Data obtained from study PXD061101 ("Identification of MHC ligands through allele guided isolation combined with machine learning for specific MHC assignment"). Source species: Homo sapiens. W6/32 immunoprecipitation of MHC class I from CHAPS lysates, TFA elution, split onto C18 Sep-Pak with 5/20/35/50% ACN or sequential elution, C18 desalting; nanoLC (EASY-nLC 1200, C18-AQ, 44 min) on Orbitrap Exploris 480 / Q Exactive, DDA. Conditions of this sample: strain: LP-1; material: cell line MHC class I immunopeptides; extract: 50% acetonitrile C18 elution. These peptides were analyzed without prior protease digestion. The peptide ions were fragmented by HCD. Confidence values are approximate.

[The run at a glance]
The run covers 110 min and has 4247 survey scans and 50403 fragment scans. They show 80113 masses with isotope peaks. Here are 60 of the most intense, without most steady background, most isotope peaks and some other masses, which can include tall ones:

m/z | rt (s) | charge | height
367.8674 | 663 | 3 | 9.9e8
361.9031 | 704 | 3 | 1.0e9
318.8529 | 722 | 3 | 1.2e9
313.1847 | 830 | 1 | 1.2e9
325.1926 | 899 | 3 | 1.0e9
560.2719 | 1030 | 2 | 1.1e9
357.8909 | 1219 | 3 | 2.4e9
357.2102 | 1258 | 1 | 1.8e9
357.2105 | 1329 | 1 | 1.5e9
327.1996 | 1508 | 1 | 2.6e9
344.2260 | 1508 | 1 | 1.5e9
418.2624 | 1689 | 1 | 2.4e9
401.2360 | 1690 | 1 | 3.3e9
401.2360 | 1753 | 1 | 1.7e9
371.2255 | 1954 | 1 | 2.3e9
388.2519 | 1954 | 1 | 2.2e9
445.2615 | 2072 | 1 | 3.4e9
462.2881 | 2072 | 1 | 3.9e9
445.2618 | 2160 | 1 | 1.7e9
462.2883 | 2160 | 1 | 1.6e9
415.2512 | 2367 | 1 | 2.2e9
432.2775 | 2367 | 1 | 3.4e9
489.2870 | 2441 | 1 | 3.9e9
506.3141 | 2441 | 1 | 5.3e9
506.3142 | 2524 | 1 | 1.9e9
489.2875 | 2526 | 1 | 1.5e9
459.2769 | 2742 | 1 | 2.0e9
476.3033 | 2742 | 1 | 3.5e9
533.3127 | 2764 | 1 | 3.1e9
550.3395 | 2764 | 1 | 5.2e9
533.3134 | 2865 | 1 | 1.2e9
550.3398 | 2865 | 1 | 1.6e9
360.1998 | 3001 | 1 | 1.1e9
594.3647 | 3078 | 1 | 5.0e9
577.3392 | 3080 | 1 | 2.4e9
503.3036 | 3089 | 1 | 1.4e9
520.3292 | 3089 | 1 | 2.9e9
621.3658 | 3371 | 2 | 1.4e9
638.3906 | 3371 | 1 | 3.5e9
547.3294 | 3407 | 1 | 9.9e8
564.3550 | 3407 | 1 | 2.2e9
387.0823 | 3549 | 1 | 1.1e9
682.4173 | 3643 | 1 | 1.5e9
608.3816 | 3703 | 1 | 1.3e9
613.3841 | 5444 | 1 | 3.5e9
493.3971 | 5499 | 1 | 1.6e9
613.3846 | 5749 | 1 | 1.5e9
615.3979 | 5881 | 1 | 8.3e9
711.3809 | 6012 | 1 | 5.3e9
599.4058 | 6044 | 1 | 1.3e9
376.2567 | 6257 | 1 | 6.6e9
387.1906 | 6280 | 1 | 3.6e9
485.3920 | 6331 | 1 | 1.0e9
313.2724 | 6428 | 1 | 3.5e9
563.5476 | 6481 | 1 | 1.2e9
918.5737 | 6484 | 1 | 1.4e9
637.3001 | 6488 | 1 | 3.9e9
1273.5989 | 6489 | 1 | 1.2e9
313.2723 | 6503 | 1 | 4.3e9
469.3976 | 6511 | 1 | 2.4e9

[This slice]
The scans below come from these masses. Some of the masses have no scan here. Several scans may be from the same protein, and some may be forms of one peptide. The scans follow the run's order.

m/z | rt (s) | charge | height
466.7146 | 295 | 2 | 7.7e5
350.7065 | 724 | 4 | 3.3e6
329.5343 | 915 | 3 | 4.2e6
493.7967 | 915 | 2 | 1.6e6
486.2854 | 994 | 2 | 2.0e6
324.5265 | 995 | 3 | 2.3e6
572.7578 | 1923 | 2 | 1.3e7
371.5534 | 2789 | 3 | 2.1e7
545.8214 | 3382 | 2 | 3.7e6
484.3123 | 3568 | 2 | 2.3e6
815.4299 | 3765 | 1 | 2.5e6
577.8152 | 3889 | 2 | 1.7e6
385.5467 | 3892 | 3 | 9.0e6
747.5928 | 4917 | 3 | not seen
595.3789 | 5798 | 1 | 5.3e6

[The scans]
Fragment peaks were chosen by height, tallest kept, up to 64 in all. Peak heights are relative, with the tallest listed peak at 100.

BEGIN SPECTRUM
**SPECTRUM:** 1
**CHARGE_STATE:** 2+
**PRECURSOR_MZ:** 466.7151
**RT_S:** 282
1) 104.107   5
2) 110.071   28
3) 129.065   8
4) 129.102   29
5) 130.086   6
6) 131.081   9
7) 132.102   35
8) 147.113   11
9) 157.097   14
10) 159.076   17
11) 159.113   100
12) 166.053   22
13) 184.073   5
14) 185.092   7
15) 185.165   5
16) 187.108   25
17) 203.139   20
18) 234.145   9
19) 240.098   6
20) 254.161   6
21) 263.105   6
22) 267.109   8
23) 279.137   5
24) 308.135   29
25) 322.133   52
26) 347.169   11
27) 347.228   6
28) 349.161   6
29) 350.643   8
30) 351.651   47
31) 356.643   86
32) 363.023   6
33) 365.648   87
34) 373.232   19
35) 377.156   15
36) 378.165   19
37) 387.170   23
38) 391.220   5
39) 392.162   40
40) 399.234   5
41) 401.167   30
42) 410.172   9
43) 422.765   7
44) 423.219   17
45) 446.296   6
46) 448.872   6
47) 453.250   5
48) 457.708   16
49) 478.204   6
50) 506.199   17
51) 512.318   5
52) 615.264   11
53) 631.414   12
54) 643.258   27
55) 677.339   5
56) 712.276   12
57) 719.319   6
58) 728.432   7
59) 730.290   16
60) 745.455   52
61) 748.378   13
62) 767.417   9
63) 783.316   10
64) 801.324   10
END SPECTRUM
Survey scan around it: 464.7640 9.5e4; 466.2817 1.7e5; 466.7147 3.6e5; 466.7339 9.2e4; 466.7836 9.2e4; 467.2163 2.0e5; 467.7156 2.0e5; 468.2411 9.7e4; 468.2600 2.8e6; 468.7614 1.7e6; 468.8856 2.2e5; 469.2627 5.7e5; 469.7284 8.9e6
Fragment ions:
m/z 132.102: y1
m/z 203.139: y2
m/z 347.169: y6++
m/z 240.098: b2
m/z 377.156: b3
m/z 506.199: b4
m/z 643.258: b5
m/z 322.133: b5++
m/z 730.290: b6
m/z 365.648: b6++
m/z 801.324: b7
m/z 401.167: b7++
m/z 712.276: b6-H2O
m/z 356.643: b6-H2O++
m/z 783.316: b7-H2O
m/z 392.162: b7-H2O++
m/z 349.161: a3
m/z 478.204: a4
m/z 615.264: a5
m/z 457.708: parent-H2O++
m/z 131.081: SA-CO internal
m/z 159.076: SA internal
m/z 267.109: HE internal
m/z 110.071: imm(H)
Candidate: [-17.0265]-QQHEHSAL - 99%
From: TNF receptor-associated factor 5 (TRAF5, O00463)
Apparently also in the isolation window: SVNGKVLSK (2+), giving y1 147.113, b2 187.108, y2 234.145, y3 347.228, y4 446.296, y6 631.414, y7 745.455

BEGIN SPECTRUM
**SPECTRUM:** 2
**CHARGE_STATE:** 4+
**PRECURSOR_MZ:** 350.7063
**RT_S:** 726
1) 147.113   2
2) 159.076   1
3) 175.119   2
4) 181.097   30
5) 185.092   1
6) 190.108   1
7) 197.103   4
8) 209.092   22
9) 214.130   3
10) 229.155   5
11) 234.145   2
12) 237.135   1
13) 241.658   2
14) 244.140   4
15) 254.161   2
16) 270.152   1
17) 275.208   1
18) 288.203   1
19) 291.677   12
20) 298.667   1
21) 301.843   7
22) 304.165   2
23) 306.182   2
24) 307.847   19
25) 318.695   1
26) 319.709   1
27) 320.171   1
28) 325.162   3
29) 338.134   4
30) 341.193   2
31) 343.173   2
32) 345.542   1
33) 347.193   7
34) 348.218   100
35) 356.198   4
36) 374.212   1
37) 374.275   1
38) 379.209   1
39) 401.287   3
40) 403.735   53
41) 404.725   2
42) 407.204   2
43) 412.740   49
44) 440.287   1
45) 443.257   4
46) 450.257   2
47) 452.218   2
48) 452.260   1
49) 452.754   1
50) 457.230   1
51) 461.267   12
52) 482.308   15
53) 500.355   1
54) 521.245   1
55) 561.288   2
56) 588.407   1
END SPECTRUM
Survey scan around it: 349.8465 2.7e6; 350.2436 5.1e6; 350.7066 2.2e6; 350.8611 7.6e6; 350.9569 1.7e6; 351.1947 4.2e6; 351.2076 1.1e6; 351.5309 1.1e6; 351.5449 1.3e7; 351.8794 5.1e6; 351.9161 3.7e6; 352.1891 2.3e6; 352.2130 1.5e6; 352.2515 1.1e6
Fragment ions:
m/z 147.113: y1
m/z 275.208: y2
m/z 374.275: y3
m/z 588.407: y5
m/z 440.287: y7++
m/z 244.140: b2
m/z 407.204: b3
m/z 521.245: b4
m/z 457.230: b7++
m/z 379.209: a3
Candidate: RSYNYKTIVKK - 90%
From: Zinc finger protein 770 (ZNF770, Q6IQ21)

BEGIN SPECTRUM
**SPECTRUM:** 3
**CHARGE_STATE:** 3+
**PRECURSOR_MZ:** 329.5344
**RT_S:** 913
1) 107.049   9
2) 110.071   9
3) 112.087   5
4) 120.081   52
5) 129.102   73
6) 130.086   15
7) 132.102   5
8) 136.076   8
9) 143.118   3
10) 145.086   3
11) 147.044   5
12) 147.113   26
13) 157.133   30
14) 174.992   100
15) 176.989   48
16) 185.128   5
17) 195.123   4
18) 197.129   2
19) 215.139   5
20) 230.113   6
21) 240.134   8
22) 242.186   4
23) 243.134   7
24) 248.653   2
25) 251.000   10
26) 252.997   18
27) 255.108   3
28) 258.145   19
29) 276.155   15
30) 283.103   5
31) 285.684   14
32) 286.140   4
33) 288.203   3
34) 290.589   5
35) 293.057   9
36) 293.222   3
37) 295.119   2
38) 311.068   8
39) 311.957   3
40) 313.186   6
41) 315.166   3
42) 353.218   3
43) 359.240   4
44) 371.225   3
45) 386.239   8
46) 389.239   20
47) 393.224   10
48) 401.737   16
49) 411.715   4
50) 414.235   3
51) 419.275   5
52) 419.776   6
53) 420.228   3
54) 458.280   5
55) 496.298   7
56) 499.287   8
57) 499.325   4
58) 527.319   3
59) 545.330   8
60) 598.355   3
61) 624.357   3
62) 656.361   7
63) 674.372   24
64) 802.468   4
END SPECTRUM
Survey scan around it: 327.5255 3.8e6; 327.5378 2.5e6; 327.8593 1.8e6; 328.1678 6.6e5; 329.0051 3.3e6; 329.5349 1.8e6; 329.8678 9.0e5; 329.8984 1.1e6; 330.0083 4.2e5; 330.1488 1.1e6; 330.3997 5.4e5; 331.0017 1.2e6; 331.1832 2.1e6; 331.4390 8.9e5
Fragment ions:
m/z 147.113: y1
m/z 276.155: y2
m/z 389.239: y3
m/z 195.123: y3++
m/z 545.330: y5
m/z 674.372: y6
m/z 802.468: y7
m/z 401.737: y7++
m/z 458.280: y8++
m/z 185.128: b2
m/z 499.287: b5
m/z 598.355: b6
m/z 129.102: y1-H2O
m/z 130.086: y1-NH3
m/z 258.145: y2-H2O
m/z 371.225: y3-H2O
m/z 527.319: y5-H2O
m/z 656.361: y6-H2O
m/z 393.224: y7-NH3++
m/z 157.133: a2
m/z 286.140: EGV internal
m/z 315.166: KEG internal
m/z 414.235: KEGV internal
Candidate: ALKEGVLEK - 99%
From: Pleckstrin homology-like domain family A member 1 (PHLDA1, Q8WV24)

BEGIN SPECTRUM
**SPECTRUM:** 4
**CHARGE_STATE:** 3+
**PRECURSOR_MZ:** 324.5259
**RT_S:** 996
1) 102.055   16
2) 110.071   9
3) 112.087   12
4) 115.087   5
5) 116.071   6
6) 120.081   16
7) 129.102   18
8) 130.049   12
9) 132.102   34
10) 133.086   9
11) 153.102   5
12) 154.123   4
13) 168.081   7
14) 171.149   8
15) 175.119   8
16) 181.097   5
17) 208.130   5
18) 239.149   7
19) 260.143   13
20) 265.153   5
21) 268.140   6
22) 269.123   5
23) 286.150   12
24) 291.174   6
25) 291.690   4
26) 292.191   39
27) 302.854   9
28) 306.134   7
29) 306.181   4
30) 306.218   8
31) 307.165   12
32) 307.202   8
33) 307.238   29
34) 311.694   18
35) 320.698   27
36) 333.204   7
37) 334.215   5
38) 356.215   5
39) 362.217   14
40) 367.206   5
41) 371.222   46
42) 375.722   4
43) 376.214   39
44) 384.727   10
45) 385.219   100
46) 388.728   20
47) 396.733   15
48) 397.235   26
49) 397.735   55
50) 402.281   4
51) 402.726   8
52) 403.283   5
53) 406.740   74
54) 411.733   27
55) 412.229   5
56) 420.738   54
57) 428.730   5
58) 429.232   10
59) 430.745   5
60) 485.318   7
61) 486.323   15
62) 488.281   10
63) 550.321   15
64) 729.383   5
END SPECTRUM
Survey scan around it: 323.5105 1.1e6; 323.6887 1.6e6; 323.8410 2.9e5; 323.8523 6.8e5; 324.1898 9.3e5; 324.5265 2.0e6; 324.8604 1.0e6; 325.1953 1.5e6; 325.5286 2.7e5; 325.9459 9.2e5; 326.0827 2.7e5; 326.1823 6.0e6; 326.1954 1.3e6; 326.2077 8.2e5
Fragment ions:
m/z 132.102: y1
m/z 488.281: y4
m/z 286.150: b2
m/z 385.219: b3
m/z 320.698: b5++
m/z 420.738: b7++
m/z 268.140: b2-H2O
m/z 269.123: b2-NH3
m/z 367.206: b3-H2O
m/z 311.694: b5-H2O++
m/z 376.214: b6-H2O++
m/z 411.733: b7-H2O++
m/z 412.229: b7-NH3++
m/z 102.055: a1
m/z 112.087: imm(R-NH3)
Candidate: ERVVREAL - 98%
From: Zinc finger MYND domain-containing protein 11 (ZMYND11, Q15326)

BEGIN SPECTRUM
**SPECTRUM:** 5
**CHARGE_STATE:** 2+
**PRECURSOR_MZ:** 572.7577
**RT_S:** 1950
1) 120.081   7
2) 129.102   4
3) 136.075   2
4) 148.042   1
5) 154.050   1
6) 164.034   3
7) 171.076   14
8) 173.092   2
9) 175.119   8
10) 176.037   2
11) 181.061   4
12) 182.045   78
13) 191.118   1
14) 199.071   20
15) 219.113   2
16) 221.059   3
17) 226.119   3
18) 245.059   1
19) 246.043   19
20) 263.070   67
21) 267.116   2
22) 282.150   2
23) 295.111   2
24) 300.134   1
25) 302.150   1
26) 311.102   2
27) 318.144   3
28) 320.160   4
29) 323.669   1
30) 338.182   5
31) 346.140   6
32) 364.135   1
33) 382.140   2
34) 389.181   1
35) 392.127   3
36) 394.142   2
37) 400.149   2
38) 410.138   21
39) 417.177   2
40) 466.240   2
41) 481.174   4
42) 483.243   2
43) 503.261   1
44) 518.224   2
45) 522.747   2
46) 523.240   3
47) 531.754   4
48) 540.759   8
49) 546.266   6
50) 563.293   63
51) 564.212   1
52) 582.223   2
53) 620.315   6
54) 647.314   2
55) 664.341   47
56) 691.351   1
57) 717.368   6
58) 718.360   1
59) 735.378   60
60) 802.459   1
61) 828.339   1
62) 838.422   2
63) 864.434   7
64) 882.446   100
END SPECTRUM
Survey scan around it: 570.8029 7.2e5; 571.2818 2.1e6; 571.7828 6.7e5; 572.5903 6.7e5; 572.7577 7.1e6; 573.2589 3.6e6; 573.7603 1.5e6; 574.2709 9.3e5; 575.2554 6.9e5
Fragment ions:
m/z 175.119: y1
m/z 338.182: y2
m/z 466.240: y3
m/z 563.293: y4
m/z 282.150: y4++
m/z 664.341: y5
m/z 735.378: y6
m/z 882.446: y7
m/z 263.070: b2
m/z 410.138: b3
m/z 481.174: b4
m/z 582.223: b5
m/z 546.266: y4-NH3
m/z 647.314: y5-NH3
m/z 323.669: y5-H2O++
m/z 717.368: y6-H2O
m/z 864.434: y7-H2O
m/z 199.071: b2-CH4SO
m/z 245.059: b2-H2O
m/z 346.140: b3-CH4SO
m/z 392.127: b3-H2O
m/z 417.177: b4-CH4SO
m/z 518.224: b5-CH4SO
m/z 564.212: b5-H2O
m/z 382.140: a3
m/z 540.759: parent-CH4SO++
m/z 173.092: AT internal
m/z 191.118: FA-CO internal
m/z 219.113: FA internal
m/z 226.119: PQ internal
m/z 267.116: M[+15.9949]F-CO internal
m/z 295.111: M[+15.9949]F internal
m/z 302.150: FAT-H2O internal
m/z 320.160: FAT internal
m/z 389.181: PQY internal
m/z 120.081: imm(F)
m/z 136.075: imm(Y)
Candidate: DM[+15.9949]FATPQYR - 99%
From: Adiponectin receptor protein 2 (ADIPOR2, Q86V24)

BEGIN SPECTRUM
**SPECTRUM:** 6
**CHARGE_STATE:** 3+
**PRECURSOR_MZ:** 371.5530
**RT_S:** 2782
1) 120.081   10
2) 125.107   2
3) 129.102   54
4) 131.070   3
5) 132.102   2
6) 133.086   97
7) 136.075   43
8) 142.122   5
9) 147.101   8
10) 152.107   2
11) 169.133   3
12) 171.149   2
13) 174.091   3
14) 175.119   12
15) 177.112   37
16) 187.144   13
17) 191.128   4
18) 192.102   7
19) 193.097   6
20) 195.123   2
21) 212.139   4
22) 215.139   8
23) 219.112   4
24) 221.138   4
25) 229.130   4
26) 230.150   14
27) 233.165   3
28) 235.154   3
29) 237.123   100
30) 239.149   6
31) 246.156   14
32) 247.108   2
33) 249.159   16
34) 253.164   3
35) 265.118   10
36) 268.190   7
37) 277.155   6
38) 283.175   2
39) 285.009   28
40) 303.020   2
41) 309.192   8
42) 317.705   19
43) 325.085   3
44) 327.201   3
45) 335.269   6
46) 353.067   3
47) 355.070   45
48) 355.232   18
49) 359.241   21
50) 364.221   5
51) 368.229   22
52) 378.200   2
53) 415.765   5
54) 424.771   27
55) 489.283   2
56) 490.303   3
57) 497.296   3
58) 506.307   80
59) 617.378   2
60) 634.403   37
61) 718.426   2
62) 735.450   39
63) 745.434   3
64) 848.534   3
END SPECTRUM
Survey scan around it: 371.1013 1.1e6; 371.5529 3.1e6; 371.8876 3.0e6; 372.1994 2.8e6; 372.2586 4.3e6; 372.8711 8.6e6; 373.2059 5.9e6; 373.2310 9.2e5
Fragment ions:
m/z 175.119: y1
m/z 246.156: y2
m/z 359.241: y3
m/z 506.307: y4
m/z 634.403: y5
m/z 317.705: y5++
m/z 735.450: y6
m/z 368.229: y6++
m/z 848.534: y7
m/z 424.771: y7++
m/z 265.118: b2
m/z 378.200: b3
m/z 229.130: y2-NH3
m/z 489.283: y4-NH3
m/z 617.378: y5-NH3
m/z 309.192: y5-NH3++
m/z 718.426: y6-NH3
m/z 415.765: y7-H2O++
m/z 497.296: y8-H2O++
m/z 247.108: b2-H2O
m/z 237.123: a2
m/z 187.144: LT-CO internal
m/z 212.139: TK-H2O internal
m/z 215.139: LT internal
m/z 230.150: TK internal
m/z 249.159: YL-CO internal
m/z 277.155: YL internal
m/z 490.303: LTKF internal
m/z 120.081: imm(F)
m/z 136.075: imm(Y)
Candidate: TYLTKFIAR - 99%
From: Pre-mRNA-splicing factor SYF1 (XAB2, Q9HCS7)

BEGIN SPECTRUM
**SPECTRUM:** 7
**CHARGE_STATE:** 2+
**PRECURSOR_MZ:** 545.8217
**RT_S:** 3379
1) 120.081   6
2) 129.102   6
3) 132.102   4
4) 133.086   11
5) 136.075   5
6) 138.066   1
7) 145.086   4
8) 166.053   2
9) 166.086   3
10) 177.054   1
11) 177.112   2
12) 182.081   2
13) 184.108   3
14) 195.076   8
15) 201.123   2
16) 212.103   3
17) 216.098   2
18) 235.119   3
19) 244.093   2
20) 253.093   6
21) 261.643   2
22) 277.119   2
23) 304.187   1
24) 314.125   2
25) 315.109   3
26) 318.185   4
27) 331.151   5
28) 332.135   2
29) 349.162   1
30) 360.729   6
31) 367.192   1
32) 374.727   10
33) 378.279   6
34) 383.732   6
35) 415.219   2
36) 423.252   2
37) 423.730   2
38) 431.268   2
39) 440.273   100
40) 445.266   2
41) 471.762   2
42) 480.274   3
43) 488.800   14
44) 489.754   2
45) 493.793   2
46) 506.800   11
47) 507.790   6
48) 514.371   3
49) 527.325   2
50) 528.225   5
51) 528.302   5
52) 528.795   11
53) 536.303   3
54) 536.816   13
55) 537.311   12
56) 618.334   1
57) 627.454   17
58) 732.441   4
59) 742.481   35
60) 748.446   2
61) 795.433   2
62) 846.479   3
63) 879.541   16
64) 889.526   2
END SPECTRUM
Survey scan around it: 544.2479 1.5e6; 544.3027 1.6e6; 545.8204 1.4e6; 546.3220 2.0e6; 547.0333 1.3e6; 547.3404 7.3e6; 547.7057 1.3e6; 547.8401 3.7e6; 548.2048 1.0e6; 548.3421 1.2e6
Fragment ions:
m/z 132.102: y1
m/z 514.371: y4
m/z 627.454: y5
m/z 742.481: y6
m/z 879.541: y7
m/z 440.273: y7++
m/z 488.800: y8++
m/z 212.103: b2
m/z 349.162: b3
m/z 367.192: b6++
m/z 423.730: b7++
m/z 480.274: b8++
m/z 431.268: y7-H2O++
m/z 195.076: b2-NH3
m/z 331.151: b3-H2O
m/z 332.135: b3-NH3
m/z 415.219: b7-NH3++
m/z 471.762: b8-NH3++
m/z 184.108: a2
m/z 536.816: parent-H2O++
m/z 537.311: parent-NH3++
m/z 235.119: PH internal
m/z 253.093: HD internal
Candidate: NPHDIRLIL - 75%; NPHDIRLLL - 20%
From: E3 ubiquitin-protein ligase RNF19A (RNF19A, Q9NV58) (or a close relative)

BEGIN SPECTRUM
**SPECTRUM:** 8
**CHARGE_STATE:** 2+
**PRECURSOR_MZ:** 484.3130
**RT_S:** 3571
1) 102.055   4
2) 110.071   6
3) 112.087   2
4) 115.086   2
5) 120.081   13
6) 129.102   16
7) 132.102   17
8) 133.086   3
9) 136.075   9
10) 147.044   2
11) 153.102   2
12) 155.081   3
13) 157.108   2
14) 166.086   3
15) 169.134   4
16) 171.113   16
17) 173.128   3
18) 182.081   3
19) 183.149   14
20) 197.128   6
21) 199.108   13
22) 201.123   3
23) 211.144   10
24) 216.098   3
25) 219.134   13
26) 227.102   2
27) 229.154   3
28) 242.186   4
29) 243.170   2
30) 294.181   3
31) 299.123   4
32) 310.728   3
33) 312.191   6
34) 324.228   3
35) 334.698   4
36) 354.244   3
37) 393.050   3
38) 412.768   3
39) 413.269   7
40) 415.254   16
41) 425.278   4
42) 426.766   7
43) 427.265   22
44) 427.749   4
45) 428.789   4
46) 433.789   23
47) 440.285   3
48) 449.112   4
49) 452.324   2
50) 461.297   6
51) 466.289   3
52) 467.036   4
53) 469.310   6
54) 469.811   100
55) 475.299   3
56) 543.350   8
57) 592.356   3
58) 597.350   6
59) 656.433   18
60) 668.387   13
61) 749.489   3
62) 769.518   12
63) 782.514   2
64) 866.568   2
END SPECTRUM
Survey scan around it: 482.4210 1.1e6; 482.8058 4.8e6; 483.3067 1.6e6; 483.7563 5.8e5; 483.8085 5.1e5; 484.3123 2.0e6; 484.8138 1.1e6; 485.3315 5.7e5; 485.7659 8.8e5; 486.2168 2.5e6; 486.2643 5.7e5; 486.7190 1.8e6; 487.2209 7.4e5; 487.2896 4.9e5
Fragment ions:
m/z 132.102: y1
m/z 219.134: y2
m/z 415.254: y4
m/z 543.350: y5
m/z 656.433: y6
m/z 769.518: y7
m/z 866.568: y8
m/z 433.789: y8++
m/z 199.108: b2
m/z 312.191: b3
m/z 425.278: b4
m/z 749.489: b7
m/z 201.123: y2-H2O
m/z 294.181: b3-H2O
m/z 171.113: a2
m/z 324.228: PIL internal
m/z 452.324: PILK internal
Candidate: TPILKPVSL - 99%
From: Histone acetyltransferase KAT6A (KAT6A, Q92794)

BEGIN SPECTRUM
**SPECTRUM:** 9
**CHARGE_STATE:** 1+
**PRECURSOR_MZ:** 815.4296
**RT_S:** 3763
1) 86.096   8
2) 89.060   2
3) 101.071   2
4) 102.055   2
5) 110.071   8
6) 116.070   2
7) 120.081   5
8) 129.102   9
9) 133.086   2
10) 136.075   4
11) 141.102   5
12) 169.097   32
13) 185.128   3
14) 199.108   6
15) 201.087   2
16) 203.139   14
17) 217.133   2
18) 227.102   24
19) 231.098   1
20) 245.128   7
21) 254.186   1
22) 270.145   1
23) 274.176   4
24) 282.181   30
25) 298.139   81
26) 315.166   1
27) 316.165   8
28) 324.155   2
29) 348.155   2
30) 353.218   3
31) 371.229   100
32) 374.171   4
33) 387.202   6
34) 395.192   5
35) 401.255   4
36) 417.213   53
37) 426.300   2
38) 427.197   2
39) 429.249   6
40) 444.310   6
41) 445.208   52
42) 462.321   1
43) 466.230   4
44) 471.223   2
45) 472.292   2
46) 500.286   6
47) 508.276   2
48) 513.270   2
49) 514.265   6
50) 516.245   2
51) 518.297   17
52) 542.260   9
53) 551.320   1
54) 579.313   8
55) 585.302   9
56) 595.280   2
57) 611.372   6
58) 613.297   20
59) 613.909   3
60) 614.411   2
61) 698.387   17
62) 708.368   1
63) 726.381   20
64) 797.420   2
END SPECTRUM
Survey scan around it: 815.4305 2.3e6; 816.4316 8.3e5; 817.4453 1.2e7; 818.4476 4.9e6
Fragment ions:
m/z 203.139: y2
m/z 274.176: y3
m/z 371.229: y4
m/z 518.297: y5
m/z 227.102: b2
m/z 298.139: b3
m/z 445.208: b4
m/z 542.260: b5
m/z 613.297: b6
m/z 726.381: b7
m/z 185.128: y2-H2O
m/z 353.218: y4-H2O
m/z 427.197: b4-H2O
m/z 708.368: b7-H2O
m/z 199.108: a2
m/z 270.145: a3
m/z 417.213: a4
m/z 514.265: a5
m/z 585.302: a6
m/z 698.387: a7
m/z 797.420: parent-H2O
m/z 141.102: PA-CO internal
m/z 169.097: PA internal
m/z 201.087: EA internal
m/z 217.133: FP-CO internal
m/z 245.128: FP internal
m/z 282.181: PAL internal
m/z 316.165: AFP internal
m/z 348.155: EAF internal
m/z 387.202: AFPA internal
m/z 429.249: FPAL internal
m/z 86.096: imm(L/I)
m/z 102.055: imm(E)
m/z 120.081: imm(F)
Candidate: PEAFPALA - 99%
From: SERPINE1 mRNA-binding protein 1 (SERBP1, Q8NC51)

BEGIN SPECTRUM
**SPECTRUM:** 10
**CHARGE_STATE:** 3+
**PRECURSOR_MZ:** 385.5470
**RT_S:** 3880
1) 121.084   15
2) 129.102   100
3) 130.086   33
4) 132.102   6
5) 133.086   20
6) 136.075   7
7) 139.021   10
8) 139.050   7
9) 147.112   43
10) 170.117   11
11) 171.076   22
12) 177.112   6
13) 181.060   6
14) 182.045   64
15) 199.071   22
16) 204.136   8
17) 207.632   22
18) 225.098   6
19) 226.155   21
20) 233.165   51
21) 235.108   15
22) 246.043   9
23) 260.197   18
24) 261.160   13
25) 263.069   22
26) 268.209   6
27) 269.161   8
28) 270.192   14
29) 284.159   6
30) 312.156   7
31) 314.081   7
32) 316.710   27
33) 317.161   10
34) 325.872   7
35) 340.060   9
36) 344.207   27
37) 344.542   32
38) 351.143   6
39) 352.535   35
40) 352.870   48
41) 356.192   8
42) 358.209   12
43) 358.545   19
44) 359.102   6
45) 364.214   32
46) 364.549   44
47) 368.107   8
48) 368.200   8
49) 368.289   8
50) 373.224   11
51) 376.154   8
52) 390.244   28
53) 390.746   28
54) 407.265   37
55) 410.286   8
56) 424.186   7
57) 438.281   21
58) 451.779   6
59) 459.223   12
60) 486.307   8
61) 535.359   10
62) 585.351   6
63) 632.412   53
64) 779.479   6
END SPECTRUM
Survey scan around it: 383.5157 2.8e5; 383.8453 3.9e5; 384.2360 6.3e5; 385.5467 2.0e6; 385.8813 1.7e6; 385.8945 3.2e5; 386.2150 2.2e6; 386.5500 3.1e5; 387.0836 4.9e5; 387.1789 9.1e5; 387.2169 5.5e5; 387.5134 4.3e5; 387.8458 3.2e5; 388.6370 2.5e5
Fragment ions:
m/z 147.112: y1
m/z 260.197: y2
m/z 407.265: y3
m/z 204.136: y3++
m/z 535.359: y4
m/z 632.412: y5
m/z 316.710: y5++
m/z 779.479: y6
m/z 390.244: y6++
m/z 263.069: b2
m/z 376.154: b3
m/z 129.102: y1-H2O
m/z 130.086: y1-NH3
m/z 199.071: b2-CH4SO
m/z 312.156: b3-CH4SO
m/z 459.223: b4-CH4SO
m/z 364.214: parent-CH4SO+++
m/z 358.209: LFP internal
m/z 373.224: FPK internal
m/z 486.307: LFPK internal
m/z 364.549: parent-CH4SO+++ isotope
m/z 390.746: y6++ isotope
Candidate: DM[+15.9949]LFPKFLK - 99%
From: RUS family member 1 (RUSF1, Q96GQ5)

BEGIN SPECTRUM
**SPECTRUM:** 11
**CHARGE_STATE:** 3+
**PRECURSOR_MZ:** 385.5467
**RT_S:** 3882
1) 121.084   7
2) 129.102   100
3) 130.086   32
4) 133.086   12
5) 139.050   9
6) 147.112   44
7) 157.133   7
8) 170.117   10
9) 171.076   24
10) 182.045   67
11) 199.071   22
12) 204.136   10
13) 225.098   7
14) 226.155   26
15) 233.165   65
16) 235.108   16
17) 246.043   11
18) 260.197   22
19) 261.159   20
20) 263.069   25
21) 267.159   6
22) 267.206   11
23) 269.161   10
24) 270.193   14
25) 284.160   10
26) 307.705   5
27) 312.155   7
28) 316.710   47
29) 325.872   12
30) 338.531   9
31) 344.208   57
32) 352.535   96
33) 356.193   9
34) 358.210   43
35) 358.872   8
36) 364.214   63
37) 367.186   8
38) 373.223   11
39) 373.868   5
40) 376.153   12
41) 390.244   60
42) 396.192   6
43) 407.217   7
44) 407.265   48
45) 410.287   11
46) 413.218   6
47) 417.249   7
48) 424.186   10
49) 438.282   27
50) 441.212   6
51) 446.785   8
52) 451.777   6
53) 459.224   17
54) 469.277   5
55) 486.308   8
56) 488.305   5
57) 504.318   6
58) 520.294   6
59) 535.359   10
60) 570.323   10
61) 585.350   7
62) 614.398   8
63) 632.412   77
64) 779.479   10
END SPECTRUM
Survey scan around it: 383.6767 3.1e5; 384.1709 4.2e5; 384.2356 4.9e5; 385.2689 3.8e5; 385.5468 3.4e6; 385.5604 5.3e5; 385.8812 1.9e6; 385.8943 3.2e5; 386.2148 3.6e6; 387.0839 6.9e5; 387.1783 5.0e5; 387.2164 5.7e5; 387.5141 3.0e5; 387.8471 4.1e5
Same precursor as scan 10 and at about the same time. Recurring here: scan 10's y2, y3, y3++, y4, y5, y5++, y6 and y6++.
Fragment ions:
m/z 147.112: y1
m/z 260.197: y2
m/z 407.265: y3
m/z 204.136: y3++
m/z 535.359: y4
m/z 632.412: y5
m/z 316.710: y5++
m/z 779.479: y6
m/z 390.244: y6++
m/z 446.785: y7++
m/z 263.069: b2
m/z 376.153: b3
m/z 129.102: y1-H2O
m/z 130.086: y1-NH3
m/z 199.071: b2-CH4SO
m/z 312.155: b3-CH4SO
m/z 459.224: b4-CH4SO
m/z 364.214: parent-CH4SO+++
m/z 358.210: LFP internal
m/z 373.223: FPK internal
m/z 486.308: LFPK internal
m/z 520.294: FPKF internal
Candidate: DM[+15.9949]LFPKFLK - 99%
From: RUS family member 1 (RUSF1, Q96GQ5)

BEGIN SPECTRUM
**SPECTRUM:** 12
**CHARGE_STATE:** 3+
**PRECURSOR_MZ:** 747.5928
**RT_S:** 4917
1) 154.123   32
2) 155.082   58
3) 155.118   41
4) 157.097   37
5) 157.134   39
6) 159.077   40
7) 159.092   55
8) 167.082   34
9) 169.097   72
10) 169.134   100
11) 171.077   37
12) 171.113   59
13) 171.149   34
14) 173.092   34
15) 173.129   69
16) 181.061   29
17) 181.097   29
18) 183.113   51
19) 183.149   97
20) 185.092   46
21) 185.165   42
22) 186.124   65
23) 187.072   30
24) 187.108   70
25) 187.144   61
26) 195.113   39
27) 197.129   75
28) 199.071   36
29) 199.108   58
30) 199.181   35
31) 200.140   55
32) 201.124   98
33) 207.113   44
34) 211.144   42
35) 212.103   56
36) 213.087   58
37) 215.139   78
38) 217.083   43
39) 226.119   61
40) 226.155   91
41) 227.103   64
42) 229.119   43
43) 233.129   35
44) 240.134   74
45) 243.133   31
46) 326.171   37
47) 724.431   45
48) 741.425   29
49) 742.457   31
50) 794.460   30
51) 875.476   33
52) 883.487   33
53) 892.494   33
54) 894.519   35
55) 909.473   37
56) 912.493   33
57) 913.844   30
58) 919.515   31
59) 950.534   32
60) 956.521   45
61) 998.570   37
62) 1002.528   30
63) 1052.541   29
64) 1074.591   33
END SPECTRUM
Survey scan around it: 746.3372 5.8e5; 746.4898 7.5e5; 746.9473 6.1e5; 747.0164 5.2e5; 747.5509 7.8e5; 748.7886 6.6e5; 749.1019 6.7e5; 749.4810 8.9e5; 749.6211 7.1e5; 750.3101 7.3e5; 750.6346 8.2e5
Fragment ions: none
Candidate: not identified

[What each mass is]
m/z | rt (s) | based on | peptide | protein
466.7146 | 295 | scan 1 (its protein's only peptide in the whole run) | [-17.0265]-QQHEHSAL | TRAF5 (rests on one peptide)
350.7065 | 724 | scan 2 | RSYNYKTIVKK | ZNF770
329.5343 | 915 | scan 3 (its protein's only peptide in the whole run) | ALKEGVLEK | PHLDA1 (rests on one peptide)
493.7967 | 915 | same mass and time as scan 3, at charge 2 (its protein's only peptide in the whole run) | ALKEGVLEK | PHLDA1 (rests on one peptide)
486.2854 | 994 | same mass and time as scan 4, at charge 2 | ERVVREAL | ZMYND11
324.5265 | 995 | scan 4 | ERVVREAL | ZMYND11
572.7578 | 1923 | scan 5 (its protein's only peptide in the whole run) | DM[+15.9949]FATPQYR | ADIPOR2 (rests on one peptide)
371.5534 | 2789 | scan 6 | TYLTKFIAR | XAB2
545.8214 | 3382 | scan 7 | NPHDIRLIL (I or L uncertain) | RNF19A (or a close relative)
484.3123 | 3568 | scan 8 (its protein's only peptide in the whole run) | TPILKPVSL | KAT6A (rests on one peptide)
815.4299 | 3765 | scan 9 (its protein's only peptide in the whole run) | PEAFPALA | SERBP1 (rests on one peptide)
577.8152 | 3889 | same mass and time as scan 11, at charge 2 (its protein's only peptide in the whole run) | DM[+15.9949]LFPKFLK | RUSF1 (rests on one peptide)
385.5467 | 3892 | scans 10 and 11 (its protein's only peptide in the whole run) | DM[+15.9949]LFPKFLK | RUSF1 (rests on one peptide)
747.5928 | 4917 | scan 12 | unknown | -
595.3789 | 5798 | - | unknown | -